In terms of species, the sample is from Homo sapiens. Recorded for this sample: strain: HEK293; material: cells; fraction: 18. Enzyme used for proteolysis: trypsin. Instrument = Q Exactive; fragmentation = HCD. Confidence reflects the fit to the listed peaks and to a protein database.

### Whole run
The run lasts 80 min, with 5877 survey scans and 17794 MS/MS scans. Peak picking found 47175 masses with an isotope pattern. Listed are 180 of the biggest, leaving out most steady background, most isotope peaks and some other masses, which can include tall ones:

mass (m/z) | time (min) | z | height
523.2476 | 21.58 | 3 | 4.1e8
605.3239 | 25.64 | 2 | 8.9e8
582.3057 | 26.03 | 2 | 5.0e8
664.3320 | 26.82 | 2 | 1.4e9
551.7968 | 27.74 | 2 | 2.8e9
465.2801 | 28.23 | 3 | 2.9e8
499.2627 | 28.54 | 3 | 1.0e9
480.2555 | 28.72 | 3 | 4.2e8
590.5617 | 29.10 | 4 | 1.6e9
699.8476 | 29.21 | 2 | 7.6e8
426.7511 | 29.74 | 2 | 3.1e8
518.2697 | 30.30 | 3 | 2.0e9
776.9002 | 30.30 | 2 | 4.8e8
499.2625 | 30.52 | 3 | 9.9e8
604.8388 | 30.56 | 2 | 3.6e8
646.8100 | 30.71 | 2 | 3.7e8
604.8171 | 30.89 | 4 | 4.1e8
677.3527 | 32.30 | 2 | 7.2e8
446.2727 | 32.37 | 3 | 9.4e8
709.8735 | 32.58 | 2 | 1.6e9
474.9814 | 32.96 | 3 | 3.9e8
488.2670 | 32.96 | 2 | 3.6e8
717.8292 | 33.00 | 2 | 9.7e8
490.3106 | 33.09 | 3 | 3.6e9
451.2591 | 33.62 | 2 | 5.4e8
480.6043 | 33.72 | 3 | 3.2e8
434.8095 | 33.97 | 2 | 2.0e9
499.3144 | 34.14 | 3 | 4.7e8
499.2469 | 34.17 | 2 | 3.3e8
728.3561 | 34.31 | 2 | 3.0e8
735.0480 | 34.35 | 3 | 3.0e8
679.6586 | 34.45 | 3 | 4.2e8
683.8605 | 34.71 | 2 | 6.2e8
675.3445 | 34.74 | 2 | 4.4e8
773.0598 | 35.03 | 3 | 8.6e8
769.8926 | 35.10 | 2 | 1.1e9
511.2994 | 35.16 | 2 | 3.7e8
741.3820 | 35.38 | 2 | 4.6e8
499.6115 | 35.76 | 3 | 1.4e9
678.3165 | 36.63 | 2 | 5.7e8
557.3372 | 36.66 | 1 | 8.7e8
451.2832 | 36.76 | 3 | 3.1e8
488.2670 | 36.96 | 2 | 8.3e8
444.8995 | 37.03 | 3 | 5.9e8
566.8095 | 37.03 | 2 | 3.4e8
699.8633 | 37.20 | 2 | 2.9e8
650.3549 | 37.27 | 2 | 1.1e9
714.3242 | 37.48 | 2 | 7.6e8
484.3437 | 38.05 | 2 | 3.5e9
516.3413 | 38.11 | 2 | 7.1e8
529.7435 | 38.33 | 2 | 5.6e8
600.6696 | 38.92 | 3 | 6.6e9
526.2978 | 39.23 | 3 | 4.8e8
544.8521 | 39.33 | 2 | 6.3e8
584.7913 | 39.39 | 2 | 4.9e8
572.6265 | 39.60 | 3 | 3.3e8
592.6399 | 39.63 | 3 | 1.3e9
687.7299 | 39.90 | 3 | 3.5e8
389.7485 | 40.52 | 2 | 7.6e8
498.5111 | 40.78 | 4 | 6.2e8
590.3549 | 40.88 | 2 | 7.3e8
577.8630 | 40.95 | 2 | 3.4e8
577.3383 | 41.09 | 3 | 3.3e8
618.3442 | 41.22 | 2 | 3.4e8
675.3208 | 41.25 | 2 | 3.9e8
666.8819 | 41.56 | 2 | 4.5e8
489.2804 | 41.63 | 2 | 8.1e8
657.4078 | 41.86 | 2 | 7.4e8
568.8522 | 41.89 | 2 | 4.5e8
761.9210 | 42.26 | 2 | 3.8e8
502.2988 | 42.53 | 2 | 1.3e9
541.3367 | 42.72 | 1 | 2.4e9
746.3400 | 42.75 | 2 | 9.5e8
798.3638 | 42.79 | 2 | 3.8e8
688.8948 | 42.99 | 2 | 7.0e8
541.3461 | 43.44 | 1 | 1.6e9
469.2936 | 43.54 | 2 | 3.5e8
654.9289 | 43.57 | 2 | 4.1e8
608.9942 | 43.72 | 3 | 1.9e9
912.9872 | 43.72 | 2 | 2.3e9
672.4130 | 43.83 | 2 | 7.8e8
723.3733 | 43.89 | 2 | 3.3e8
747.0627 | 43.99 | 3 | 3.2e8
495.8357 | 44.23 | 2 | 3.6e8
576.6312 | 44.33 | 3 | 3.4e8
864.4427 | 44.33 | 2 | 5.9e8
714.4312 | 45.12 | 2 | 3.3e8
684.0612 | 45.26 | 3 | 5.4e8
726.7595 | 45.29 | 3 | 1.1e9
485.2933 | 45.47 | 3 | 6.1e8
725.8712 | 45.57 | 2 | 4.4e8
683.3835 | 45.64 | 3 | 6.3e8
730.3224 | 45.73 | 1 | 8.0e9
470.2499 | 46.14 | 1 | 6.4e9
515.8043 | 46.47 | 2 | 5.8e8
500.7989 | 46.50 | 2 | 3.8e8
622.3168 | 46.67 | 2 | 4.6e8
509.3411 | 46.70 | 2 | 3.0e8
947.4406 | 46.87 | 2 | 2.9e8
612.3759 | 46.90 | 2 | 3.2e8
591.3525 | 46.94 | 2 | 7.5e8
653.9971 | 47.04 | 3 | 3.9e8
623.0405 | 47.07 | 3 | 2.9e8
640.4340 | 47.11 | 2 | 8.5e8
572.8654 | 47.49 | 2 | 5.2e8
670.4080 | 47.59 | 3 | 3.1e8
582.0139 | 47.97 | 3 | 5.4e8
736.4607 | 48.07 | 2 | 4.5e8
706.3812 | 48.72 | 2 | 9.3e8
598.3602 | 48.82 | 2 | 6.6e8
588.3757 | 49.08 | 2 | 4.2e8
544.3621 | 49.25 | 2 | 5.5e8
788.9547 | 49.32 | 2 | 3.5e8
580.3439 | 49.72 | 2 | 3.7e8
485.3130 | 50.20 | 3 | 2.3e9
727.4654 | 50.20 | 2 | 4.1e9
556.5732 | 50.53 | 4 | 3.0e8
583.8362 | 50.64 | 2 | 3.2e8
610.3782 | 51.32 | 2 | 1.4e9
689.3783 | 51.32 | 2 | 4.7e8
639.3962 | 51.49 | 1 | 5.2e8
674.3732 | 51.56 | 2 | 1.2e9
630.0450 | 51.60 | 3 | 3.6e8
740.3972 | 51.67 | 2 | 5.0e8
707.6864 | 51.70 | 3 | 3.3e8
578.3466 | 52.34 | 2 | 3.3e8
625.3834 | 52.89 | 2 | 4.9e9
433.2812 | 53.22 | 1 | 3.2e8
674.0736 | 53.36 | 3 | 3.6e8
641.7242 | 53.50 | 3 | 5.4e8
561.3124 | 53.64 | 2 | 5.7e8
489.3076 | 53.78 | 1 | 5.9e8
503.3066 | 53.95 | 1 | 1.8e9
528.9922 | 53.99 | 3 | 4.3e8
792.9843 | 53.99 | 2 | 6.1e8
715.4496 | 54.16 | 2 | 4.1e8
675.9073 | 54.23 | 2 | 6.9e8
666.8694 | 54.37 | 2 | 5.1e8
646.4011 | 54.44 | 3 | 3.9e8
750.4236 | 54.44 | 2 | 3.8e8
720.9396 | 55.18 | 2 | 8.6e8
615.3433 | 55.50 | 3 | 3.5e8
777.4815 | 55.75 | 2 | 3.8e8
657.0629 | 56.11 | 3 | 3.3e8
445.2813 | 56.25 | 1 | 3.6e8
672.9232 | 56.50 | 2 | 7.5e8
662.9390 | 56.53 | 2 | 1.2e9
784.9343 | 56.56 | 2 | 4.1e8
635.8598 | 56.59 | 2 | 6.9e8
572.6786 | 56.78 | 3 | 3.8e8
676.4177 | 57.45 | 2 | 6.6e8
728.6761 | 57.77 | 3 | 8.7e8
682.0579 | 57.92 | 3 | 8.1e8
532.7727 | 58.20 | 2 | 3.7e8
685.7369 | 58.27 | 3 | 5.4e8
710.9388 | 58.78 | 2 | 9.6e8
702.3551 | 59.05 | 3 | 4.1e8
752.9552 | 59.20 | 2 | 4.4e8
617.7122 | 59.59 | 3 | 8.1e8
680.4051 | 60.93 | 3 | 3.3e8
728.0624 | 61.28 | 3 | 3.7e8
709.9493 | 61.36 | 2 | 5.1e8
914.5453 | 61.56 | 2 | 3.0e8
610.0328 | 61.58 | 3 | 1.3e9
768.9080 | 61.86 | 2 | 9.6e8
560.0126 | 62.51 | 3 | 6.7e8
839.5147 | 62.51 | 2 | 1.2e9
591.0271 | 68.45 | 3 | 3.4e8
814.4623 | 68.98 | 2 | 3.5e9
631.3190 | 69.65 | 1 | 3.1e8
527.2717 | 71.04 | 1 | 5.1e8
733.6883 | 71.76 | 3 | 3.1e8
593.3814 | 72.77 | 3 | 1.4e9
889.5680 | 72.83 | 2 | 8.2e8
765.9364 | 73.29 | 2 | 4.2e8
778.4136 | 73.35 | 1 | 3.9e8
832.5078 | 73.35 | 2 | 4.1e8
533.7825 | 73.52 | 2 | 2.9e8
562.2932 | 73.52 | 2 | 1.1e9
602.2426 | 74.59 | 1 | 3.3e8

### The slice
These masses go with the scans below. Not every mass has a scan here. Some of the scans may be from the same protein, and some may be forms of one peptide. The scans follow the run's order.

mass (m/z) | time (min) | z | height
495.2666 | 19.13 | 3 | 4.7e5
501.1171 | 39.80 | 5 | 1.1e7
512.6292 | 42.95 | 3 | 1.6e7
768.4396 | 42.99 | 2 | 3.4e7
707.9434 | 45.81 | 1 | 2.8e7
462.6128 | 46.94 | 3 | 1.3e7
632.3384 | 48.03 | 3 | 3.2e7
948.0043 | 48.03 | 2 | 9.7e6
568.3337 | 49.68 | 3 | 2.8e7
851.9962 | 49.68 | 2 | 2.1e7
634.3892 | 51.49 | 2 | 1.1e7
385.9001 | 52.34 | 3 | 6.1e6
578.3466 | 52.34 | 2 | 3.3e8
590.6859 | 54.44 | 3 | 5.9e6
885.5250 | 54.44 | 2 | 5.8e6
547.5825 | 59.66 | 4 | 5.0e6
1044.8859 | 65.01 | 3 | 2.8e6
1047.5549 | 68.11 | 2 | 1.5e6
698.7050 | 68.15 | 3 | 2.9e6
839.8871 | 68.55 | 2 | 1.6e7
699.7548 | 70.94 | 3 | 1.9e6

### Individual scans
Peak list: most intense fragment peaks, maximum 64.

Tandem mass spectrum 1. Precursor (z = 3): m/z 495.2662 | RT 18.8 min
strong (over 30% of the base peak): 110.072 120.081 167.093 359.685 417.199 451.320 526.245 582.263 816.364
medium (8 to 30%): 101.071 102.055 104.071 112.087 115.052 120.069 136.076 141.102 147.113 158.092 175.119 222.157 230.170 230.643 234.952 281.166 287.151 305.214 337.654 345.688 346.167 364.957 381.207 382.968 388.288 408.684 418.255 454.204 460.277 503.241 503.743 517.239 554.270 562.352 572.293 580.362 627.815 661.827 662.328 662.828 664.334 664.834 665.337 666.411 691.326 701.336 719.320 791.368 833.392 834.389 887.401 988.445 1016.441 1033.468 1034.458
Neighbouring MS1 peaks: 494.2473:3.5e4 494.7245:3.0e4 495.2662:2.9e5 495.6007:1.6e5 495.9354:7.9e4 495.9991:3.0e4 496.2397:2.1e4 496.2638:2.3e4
Best match: FRREEDAEK[TMTpro]
Match confidence: 98%
Source protein: Splicing factor U2AF 35 kDa subunit (U2AF1, Q01081)
Ions assigned:
mz,ion
451.320,y1
580.362,y2
460.277,b3
230.643,b3²⁺
359.685,b5²⁺
833.392,b6
417.199,b6²⁺
1033.468,b8
517.239,b8²⁺
562.352,y2-H2O
287.151,b2-NH3
572.293,b4-NH3
701.336,b5-NH3
816.364,b6-NH3
408.684,b6-NH3²⁺
887.401,b7-NH3
1016.441,b8-NH3
102.055,imm E
112.087,imm R-NH3
120.081,imm F
305.214,intact tag
834.389,b6 isotope

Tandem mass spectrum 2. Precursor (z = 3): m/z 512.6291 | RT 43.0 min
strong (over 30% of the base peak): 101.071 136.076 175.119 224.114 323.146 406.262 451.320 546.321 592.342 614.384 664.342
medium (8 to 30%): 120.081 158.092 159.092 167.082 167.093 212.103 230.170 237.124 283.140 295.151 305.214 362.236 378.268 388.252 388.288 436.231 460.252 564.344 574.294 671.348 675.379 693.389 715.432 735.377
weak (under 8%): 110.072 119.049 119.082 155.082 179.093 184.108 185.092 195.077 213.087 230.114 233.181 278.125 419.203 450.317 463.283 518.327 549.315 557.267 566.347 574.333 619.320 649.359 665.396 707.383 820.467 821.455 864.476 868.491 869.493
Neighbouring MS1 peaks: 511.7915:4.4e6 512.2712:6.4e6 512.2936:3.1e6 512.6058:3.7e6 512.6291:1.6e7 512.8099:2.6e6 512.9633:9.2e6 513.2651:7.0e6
Best match: [TMTpro]-TWTQTYK[TMTpro]
Match confidence: 98%
Source protein: DNA topoisomerase 2-alpha (TOP2A, P11388)
Ions assigned:
mz,ion
451.320,y1
614.384,y2
715.432,y3
406.262,b1
592.342,b2
693.389,b3
821.455,b4
574.333,b2-H2O
675.379,b3-H2O
378.268,a1
564.344,a2
665.396,a3
212.103,int. TQ-H2O
230.114,int. TQ
101.071,imm Q
136.076,imm Y
159.092,imm W
305.214,intact tag

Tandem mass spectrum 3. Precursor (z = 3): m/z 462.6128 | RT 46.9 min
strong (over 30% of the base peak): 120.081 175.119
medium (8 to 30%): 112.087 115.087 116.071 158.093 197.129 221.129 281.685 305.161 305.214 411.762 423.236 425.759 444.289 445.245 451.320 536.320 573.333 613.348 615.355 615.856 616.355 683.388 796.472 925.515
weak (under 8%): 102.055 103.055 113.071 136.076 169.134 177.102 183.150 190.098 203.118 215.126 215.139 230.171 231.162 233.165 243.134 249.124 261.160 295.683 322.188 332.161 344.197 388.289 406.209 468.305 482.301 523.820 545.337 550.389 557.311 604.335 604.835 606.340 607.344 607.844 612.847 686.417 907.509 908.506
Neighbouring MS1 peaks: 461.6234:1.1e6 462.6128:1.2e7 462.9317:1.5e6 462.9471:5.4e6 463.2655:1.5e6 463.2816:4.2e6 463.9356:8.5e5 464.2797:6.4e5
Best match: [TMTpro]-REIFITFR
Match confidence: 99%
Source protein: DnaJ homolog subfamily A member 3, mitochondrial (DNAJA3, Q96EY1)
Ions assigned:
mz,ion
175.119,y1
322.188,y2
423.236,y3
536.320,y4
683.388,y5
796.472,y6
925.515,y7
231.162,b1²⁺
295.683,b2²⁺
425.759,b4²⁺
482.301,b5²⁺
158.093,y1-NH3
305.161,y2-NH3
406.209,y3-NH3
203.118,y3-H2O²⁺
907.509,y7-H2O
573.333,b2-NH3
686.417,b3-NH3
523.820,b6-H2O²⁺
197.129,int. IT-H2O
215.139,int. IT
221.129,int. TF-CO
233.165,int. IF-CO
243.134,int. EI
249.124,int. TF
261.160,int. IF
102.055,imm E
112.087,imm R-NH3
120.081,imm F
305.214,intact tag
908.506,y7-H2O isotope

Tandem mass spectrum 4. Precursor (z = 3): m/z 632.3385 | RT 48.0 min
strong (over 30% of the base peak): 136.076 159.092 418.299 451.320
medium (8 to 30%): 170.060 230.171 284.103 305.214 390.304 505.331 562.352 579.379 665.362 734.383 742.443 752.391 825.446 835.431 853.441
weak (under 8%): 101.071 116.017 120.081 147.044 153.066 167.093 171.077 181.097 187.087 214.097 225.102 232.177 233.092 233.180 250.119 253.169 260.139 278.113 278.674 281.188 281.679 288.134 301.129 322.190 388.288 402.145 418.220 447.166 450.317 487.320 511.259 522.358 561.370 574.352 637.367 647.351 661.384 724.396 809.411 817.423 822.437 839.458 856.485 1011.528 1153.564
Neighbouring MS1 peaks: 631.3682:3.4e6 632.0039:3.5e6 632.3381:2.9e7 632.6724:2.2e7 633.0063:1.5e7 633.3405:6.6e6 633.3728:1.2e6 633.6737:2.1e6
Best match: [TMTpro]-LSC[Carbamidomethyl]STWNYQK[TMTpro]
Match confidence: 99%
Source protein: WD repeat-containing protein 36 (WDR36, Q8NI36)
Ions assigned:
mz,ion
451.320,y1
579.379,y2
742.443,y3
856.485,y4
418.299,b1
505.331,b2
665.362,b3
752.391,b4
853.441,b5
1153.564,b7
561.370,y2-H2O
562.352,y2-NH3
281.679,y2-NH3²⁺
839.458,y4-NH3
487.320,b2-H2O
647.351,b3-H2O
734.383,b4-H2O
835.431,b5-H2O
390.304,a1
637.367,a3
724.396,a4
825.446,a5
250.119,int. NY-CO
260.139,int. TW-CO
278.113,int. NY
288.134,int. TW
301.129,int. WN
101.071,imm Q
136.076,imm Y
159.092,imm W
305.214,intact tag

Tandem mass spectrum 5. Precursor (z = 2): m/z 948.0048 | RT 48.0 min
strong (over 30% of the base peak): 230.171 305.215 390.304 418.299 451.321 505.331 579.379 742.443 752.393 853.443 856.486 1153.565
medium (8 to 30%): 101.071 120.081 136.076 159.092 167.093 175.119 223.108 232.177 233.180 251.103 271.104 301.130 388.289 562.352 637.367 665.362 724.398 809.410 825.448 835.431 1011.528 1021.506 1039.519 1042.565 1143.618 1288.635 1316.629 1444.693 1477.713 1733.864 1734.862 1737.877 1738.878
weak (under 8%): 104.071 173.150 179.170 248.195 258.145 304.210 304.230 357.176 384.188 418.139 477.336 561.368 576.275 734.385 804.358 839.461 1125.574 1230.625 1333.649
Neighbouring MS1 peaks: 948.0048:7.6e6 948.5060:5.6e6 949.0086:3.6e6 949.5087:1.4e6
The same neutral mass as scan 4, at another charge and at about the same time. The peaks in common include scan 4's b3, b4, b5, b7, y1, y2, y3 and y4.
Best match: [TMTpro]-LSC[Carbamidomethyl]STWNYQK[TMTpro]
Match confidence: 99%
Source protein: WD repeat-containing protein 36 (WDR36, Q8NI36)
Ions assigned:
mz,ion
451.321,y1
579.379,y2
742.443,y3
856.486,y4
1042.565,y5
1143.618,y6
1477.713,y9
418.299,b1
505.331,b2
665.362,b3
752.393,b4
853.443,b5
1039.519,b6
1153.565,b7
1316.629,b8
1444.693,b9
561.368,y2-H2O
562.352,y2-NH3
839.461,y4-NH3
734.385,b4-H2O
835.431,b5-H2O
1021.506,b6-H2O
390.304,a1
477.336,a2
637.367,a3
724.398,a4
825.448,a5
1011.528,a6
1125.574,a7
1288.635,a8
301.130,int. WN
101.071,imm Q
136.076,imm Y
159.092,imm W
305.215,intact tag

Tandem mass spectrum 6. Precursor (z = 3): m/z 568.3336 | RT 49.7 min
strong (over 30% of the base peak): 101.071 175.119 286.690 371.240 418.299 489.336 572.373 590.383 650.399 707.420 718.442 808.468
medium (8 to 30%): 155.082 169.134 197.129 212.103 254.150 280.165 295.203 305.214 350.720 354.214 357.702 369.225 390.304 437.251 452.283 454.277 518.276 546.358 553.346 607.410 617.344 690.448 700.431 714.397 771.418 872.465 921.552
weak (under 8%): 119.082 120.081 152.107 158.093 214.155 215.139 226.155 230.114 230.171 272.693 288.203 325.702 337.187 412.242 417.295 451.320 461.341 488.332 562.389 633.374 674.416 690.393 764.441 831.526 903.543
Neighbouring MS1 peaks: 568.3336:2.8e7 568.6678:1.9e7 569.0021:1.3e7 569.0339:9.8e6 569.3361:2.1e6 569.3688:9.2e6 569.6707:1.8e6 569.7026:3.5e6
Best match: [TMTpro]-LATQLTGPVM[Oxidation]PVR
Match confidence: 99%
Source protein: Large ribosomal subunit protein eL13 (RPL13, P26373)
Ions assigned:
mz,ion
175.119,y1
371.240,y3
518.276,y4
617.344,y5
714.397,y6
357.702,y6²⁺
771.418,y7
872.465,y8
418.299,b1
489.336,b2
590.383,b3
718.442,b4
831.526,b5
158.093,y1-NH3
354.214,y3-NH3
454.277,y4-CH4SO
553.346,y5-CH4SO
650.399,y6-CH4SO
325.702,y6-CH4SO²⁺
707.420,y7-CH4SO
808.468,y8-CH4SO
921.552,y9-CH4SO
572.373,b3-H2O
700.431,b4-H2O
390.304,a1
461.341,a2
562.389,a3
690.448,a4
155.082,int. GP
169.134,int. PV-CO
197.129,int. PV
212.103,int. TQ-H2O
215.139,int. LT
230.114,int. TQ
254.150,int. GPV
101.071,imm Q
305.214,intact tag

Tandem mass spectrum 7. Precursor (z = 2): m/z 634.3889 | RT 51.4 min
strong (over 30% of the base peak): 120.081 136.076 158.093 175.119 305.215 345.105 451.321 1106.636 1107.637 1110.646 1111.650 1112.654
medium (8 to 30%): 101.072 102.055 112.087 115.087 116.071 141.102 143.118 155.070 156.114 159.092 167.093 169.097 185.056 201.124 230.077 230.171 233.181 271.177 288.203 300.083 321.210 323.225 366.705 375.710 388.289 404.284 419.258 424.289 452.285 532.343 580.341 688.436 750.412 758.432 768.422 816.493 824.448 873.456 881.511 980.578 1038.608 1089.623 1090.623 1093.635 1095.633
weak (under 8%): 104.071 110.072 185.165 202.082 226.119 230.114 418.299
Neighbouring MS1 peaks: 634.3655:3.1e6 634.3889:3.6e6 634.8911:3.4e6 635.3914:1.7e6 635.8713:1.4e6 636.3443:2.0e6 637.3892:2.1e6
Best match: [TMTpro]-FQTSLVLR
Match confidence: 99%
Source protein: Plakophilin-4 (PKP4, Q99569)
Ions assigned:
mz,ion
175.119,y1
288.203,y2
688.436,y6
816.493,y7
452.285,b1
580.341,b2
768.422,b4
881.511,b5
980.578,b6
158.093,y1-NH3
271.177,y2-NH3
750.412,b4-H2O
424.289,a1
101.072,imm Q
112.087,imm R-NH3
120.081,imm F
305.215,intact tag

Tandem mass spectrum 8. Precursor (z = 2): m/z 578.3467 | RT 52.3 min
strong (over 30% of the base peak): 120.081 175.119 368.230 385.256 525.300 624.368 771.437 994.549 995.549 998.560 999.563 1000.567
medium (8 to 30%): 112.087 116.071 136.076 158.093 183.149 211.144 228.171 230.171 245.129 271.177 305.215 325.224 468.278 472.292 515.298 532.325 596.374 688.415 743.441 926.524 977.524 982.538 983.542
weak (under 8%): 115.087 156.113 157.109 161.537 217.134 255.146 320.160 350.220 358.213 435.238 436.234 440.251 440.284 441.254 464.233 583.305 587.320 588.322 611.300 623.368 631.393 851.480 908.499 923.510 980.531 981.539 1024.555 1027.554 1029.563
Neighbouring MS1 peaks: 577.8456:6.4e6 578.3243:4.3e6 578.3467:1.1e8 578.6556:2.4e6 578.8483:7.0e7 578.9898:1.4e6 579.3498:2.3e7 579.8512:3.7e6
Best match: [TMTpro]-YGVFPLR
Match confidence: 95%
Source protein: DNA topoisomerase 2-alpha (TOP2A, P11388) (or a close relative)
Ions assigned:
mz,ion
175.119,y1
385.256,y3
532.325,y4
631.393,y5
688.415,y6
468.278,b1
525.300,b2
624.368,b3
771.437,b4
157.109,y1-H2O
158.093,y1-NH3
271.177,y2-NH3
368.230,y3-NH3
515.298,y4-NH3
440.284,a1
596.374,a3
743.441,a4
183.149,int. PL-CO
211.144,int. PL
217.134,int. FP-CO
245.129,int. FP
358.213,int. FPL
112.087,imm R-NH3
120.081,imm F
136.076,imm Y
305.215,intact tag

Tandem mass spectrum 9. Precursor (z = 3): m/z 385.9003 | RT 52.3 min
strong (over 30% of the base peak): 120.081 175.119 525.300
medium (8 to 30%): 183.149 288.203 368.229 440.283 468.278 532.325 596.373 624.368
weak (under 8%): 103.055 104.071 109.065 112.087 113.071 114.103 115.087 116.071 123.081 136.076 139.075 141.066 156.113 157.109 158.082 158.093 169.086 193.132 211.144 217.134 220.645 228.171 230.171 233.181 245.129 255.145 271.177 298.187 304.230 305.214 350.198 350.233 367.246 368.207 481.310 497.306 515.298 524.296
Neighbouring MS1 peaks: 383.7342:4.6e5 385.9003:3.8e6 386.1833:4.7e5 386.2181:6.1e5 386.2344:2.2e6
Same neutral mass as scan 8, in a different charge state and at about the same time. Shared peaks include scan 8's b1, b2, b3, y1 and y4.
Best match: [TMTpro]-YGVFPLR
Match confidence: 99%
Source protein: DNA topoisomerase 2-alpha (TOP2A, P11388) (or a close relative)
Ions assigned:
mz,ion
175.119,y1
288.203,y2
193.132,y3²⁺
532.325,y4
468.278,b1
525.300,b2
624.368,b3
157.109,y1-H2O
158.093,y1-NH3
271.177,y2-NH3
367.246,y3-H2O
368.229,y3-NH3
515.298,y4-NH3
440.283,a1
497.306,a2
596.373,a3
183.149,int. PL-CO
211.144,int. PL
217.134,int. FP-CO
245.129,int. FP
112.087,imm R-NH3
120.081,imm F
136.076,imm Y
305.214,intact tag

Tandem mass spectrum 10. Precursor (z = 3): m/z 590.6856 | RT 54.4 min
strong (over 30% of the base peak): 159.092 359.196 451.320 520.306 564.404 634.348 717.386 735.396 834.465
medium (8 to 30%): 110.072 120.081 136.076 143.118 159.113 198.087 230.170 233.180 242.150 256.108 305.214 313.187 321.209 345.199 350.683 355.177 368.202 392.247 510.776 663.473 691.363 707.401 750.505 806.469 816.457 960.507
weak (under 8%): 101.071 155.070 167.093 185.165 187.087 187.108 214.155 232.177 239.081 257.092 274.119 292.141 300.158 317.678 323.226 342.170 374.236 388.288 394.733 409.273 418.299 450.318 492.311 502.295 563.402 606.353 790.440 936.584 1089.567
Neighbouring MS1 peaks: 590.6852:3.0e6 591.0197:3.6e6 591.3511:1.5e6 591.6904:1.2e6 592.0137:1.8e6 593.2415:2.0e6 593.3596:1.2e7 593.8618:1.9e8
Best match: [TMTpro]-SQNTVWSVIK[TMTpro]
Match confidence: 99%
Source protein: Mitochondrial ornithine transporter 1 (SLC25A15, Q9Y619)
Ions assigned:
mz,ion
451.320,y1
564.404,y2
663.473,y3
750.505,y4
936.584,y5
392.247,b1
520.306,b2
634.348,b3
735.396,b4
834.465,b5
502.295,b2-H2O
717.386,b4-H2O
816.457,b5-H2O
1089.567,b7-H2O
492.311,a2
606.353,a3
707.401,a4
806.469,a5
159.113,int. SV-CO
187.108,int. SV
256.108,int. WS-H2O
274.119,int. WS
101.071,imm Q
159.092,imm W
305.214,intact tag

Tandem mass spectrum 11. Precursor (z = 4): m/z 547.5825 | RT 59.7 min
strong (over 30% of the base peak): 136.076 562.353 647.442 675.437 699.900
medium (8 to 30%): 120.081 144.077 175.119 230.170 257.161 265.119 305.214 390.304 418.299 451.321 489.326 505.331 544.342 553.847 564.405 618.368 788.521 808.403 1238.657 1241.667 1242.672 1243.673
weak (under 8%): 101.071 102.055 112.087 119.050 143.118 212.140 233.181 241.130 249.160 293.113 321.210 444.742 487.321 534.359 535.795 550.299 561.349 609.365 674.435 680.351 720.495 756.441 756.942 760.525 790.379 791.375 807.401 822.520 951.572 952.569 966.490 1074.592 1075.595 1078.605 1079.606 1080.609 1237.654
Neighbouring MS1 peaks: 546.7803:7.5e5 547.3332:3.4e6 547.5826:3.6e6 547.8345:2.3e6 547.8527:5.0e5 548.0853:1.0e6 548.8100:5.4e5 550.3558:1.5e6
Best match: [TMTpro]-ISGLIYEETRGVLK[TMTpro] isolated at M+1
Match confidence: 99%
Source protein: Histone H4 (H4C1, P62805)
Ions assigned:
mz,ion
451.321,y1
564.405,y2
720.495,y4
489.326,y6²⁺
553.847,y7²⁺
618.368,y8²⁺
699.900,y9²⁺
756.441,y10²⁺
418.299,b1
505.331,b2
562.353,b3
675.437,b4
788.521,b5
609.365,y8-H2O²⁺
487.321,b2-H2O
544.342,b3-H2O
390.304,a1
534.359,a3
647.442,a4
760.525,a5
265.119,int. YE-CO
293.113,int. YE
102.055,imm E
112.087,imm R-NH3
136.076,imm Y
305.214,intact tag
756.942,y10²⁺ isotope

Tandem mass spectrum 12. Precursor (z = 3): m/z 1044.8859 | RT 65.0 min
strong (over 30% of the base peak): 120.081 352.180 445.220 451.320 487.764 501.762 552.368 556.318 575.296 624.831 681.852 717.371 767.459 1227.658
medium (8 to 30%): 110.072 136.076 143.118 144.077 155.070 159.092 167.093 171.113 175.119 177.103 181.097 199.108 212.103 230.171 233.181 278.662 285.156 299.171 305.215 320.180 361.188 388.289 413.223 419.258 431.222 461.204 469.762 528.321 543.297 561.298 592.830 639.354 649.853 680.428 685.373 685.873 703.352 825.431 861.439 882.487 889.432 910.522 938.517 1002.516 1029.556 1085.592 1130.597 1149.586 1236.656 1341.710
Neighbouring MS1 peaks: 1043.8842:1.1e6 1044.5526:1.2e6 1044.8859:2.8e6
Best match: [TMTpro]-NHM[Oxidation]WIFVNALIENPTFDSQTK[TMTpro] isolated at M+3
Match confidence: 99%
Source protein: DNA topoisomerase 2-alpha (TOP2A, P11388)
Ions assigned:
mz,ion
451.320,y1
552.368,y2
680.428,y3
767.459,y4
882.487,y5
1029.556,y6
1130.597,y7
1227.658,y8
1341.710,y9
419.258,b1
556.318,b2
278.662,b2²⁺
703.352,b3
352.180,b3²⁺
889.432,b4
445.220,b4²⁺
1002.516,b5
501.762,b5²⁺
1149.586,b6
575.296,b6²⁺
624.831,b7²⁺
681.852,b8²⁺
717.371,b9²⁺
639.354,b3-CH4SO
825.431,b4-CH4SO
938.517,b5-CH4SO
1085.592,b6-CH4SO
528.321,a2
861.439,a4
171.113,int. PT-CO
181.097,int. PT-H2O
199.108,int. PT
212.103,int. NP
285.156,int. VNA
299.171,int. NAL
361.188,int. FVN
461.204,int. PTFD
110.072,imm H
120.081,imm F
159.092,imm W
305.215,intact tag

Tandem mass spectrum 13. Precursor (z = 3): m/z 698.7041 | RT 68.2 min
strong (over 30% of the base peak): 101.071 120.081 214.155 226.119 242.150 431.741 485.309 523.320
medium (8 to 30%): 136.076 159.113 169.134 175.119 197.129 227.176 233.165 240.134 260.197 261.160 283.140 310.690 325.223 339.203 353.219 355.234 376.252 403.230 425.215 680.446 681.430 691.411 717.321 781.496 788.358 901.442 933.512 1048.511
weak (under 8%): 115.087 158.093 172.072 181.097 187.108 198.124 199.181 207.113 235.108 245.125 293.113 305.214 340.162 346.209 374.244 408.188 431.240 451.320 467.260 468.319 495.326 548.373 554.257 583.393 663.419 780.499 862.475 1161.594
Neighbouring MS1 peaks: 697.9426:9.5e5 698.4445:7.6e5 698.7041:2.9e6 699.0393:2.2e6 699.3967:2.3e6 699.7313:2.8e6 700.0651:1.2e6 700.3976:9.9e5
Best match: [TMTpro]-AFPANGALFLAYEYSR
Match confidence: 99%
Source protein: Mitochondrial ornithine transporter 1 (SLC25A15, Q9Y619)
Ions assigned:
mz,ion
175.119,y1
425.215,y3
554.257,y4
717.321,y5
788.358,y6
901.442,y7
1048.511,y8
1161.594,y9
376.252,b1
523.320,b2
691.411,b4
862.475,b6
933.512,b7
158.093,y1-NH3
245.125,y2-NH3
408.188,y3-NH3
495.326,a2
663.419,a4
242.150,int. GAL
283.140,int. PAN
340.162,int. PANG
374.244,int. LFL
120.081,imm F
136.076,imm Y
305.214,intact tag

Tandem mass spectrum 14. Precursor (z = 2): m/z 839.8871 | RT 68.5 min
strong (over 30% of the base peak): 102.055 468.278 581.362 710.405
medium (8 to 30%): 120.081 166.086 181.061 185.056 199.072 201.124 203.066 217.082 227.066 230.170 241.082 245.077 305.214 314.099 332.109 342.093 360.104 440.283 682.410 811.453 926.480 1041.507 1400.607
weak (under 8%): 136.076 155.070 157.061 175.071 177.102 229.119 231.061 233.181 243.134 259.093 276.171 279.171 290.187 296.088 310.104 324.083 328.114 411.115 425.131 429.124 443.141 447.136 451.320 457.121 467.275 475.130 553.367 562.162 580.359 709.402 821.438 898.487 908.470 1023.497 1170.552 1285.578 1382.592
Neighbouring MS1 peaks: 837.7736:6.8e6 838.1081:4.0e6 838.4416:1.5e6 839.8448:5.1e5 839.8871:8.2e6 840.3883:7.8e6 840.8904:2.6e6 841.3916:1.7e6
Best match: [TMTpro]-YLEESDEDDLF
Match confidence: 99%
Source protein: DNA topoisomerase 2-alpha (TOP2A, P11388)
Ions assigned:
mz,ion
166.086,y1
279.171,y2
468.278,b1
581.362,b2
710.405,b3
926.480,b5
1041.507,b6
1170.552,b7
1285.578,b8
1400.607,b9
821.438,b4-H2O
908.470,b5-H2O
1023.497,b6-H2O
1382.592,b9-H2O
440.283,a1
553.367,a2
682.410,a3
898.487,a5
175.071,int. SD-CO
185.056,int. SD-H2O
199.072,int. ES-H2O
201.124,int. DL-CO
203.066,int. SD
217.082,int. ES
227.066,int. DE-H2O
229.119,int. DL
231.061,int. DD
241.082,int. EE-H2O
243.134,int. LE
245.077,int. DE
259.093,int. EE
314.099,int. ESD-H2O
332.109,int. ESD
342.093,int. DED-H2O
360.104,int. DED
447.136,int. SDED
475.130,int. DEDD
102.055,imm E
120.081,imm F
136.076,imm Y
305.214,intact tag

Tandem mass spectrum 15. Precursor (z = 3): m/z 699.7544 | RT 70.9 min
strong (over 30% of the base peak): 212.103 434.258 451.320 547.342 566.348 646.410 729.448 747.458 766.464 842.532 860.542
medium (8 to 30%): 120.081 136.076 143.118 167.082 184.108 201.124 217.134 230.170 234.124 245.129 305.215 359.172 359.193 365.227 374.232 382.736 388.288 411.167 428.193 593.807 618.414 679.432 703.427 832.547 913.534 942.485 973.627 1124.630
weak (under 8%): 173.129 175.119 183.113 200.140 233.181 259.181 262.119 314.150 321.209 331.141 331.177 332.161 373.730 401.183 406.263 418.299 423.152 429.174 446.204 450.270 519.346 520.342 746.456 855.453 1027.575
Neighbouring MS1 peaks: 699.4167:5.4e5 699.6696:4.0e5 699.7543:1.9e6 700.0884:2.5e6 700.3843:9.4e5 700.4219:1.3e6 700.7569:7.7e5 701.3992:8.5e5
Best match: [TMTpro]-ELVTIIPNFSLDK[TMTpro]
Match confidence: 99%
Source protein: DNA replication complex GINS protein PSF2 (GINS2, Q9Y248)
Ions assigned:
mz,ion
451.320,y1
566.348,y2
679.432,y3
766.464,y4
913.534,y5
1027.575,y6
1124.630,y7
434.258,b1
547.342,b2
646.410,b3
747.458,b4
860.542,b5
973.627,b6
729.448,b4-H2O
842.532,b5-H2O
406.263,a1
519.346,a2
618.414,a3
832.547,a5
173.129,int. VT-CO
183.113,int. VT-H2O
184.108,int. PN-CO
201.124,int. VT
212.103,int. PN
234.124,int. NF-CO
262.119,int. NF
359.172,int. PNF
446.204,int. PNFS
120.081,imm F
305.215,intact tag

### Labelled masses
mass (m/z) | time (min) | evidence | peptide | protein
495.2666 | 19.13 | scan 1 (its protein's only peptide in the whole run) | FRREEDAEK[TMTpro] | U2AF1 (rests on one peptide)
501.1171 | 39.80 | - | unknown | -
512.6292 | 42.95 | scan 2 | [TMTpro]-TWTQTYK[TMTpro] | TOP2A
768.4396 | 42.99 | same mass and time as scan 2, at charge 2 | [TMTpro]-TWTQTYK[TMTpro] | TOP2A
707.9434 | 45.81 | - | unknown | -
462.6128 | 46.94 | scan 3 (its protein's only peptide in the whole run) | [TMTpro]-REIFITFR | DNAJA3 (rests on one peptide)
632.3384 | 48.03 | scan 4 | [TMTpro]-LSC[Carbamidomethyl]STWNYQK[TMTpro] | WDR36
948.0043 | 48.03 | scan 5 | [TMTpro]-LSC[Carbamidomethyl]STWNYQK[TMTpro] | WDR36
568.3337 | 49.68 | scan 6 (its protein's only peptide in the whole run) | [TMTpro]-LATQLTGPVM[Oxidation]PVR | RPL13 (rests on one peptide)
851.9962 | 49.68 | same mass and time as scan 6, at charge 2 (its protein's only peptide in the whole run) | [TMTpro]-LATQLTGPVM[Oxidation]PVR | RPL13 (rests on one peptide)
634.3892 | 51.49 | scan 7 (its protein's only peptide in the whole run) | [TMTpro]-FQTSLVLR | PKP4 (rests on one peptide)
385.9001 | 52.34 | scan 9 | [TMTpro]-YGVFPLR | TOP2A (or a close relative)
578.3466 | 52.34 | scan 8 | [TMTpro]-YGVFPLR | TOP2A (or a close relative)
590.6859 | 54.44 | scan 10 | [TMTpro]-SQNTVWSVIK[TMTpro] | SLC25A15
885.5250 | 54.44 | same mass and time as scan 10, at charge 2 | [TMTpro]-SQNTVWSVIK[TMTpro] | SLC25A15
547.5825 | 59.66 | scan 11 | [TMTpro]-ISGLIYEETRGVLK[TMTpro] isolated at M+1 | H4C1
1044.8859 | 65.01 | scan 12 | [TMTpro]-NHM[Oxidation]WIFVNALIENPTFDSQTK[TMTpro] isolated at M+3 | TOP2A
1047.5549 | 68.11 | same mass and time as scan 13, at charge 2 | [TMTpro]-AFPANGALFLAYEYSR | SLC25A15
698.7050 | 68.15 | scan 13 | [TMTpro]-AFPANGALFLAYEYSR | SLC25A15
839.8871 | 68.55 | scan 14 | [TMTpro]-YLEESDEDDLF | TOP2A
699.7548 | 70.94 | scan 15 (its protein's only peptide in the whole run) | [TMTpro]-ELVTIIPNFSLDK[TMTpro] | GINS2 (rests on one peptide)

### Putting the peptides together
- Scans 2, 8, 9, 12 and 14: 4 peptides of DNA topoisomerase 2-alpha (TOP2A, P11388). These scans cover residues 358-378, 481-487, 930-936 and 1521-1531 of its 1531 residues. 1 of the peptides could also come from a close relative.
- Scans 10 and 13: 2 peptides of Mitochondrial ornithine transporter 1 (SLC25A15, Q9Y619). These scans cover residues 149-158 and 276-291 of its 301 residues.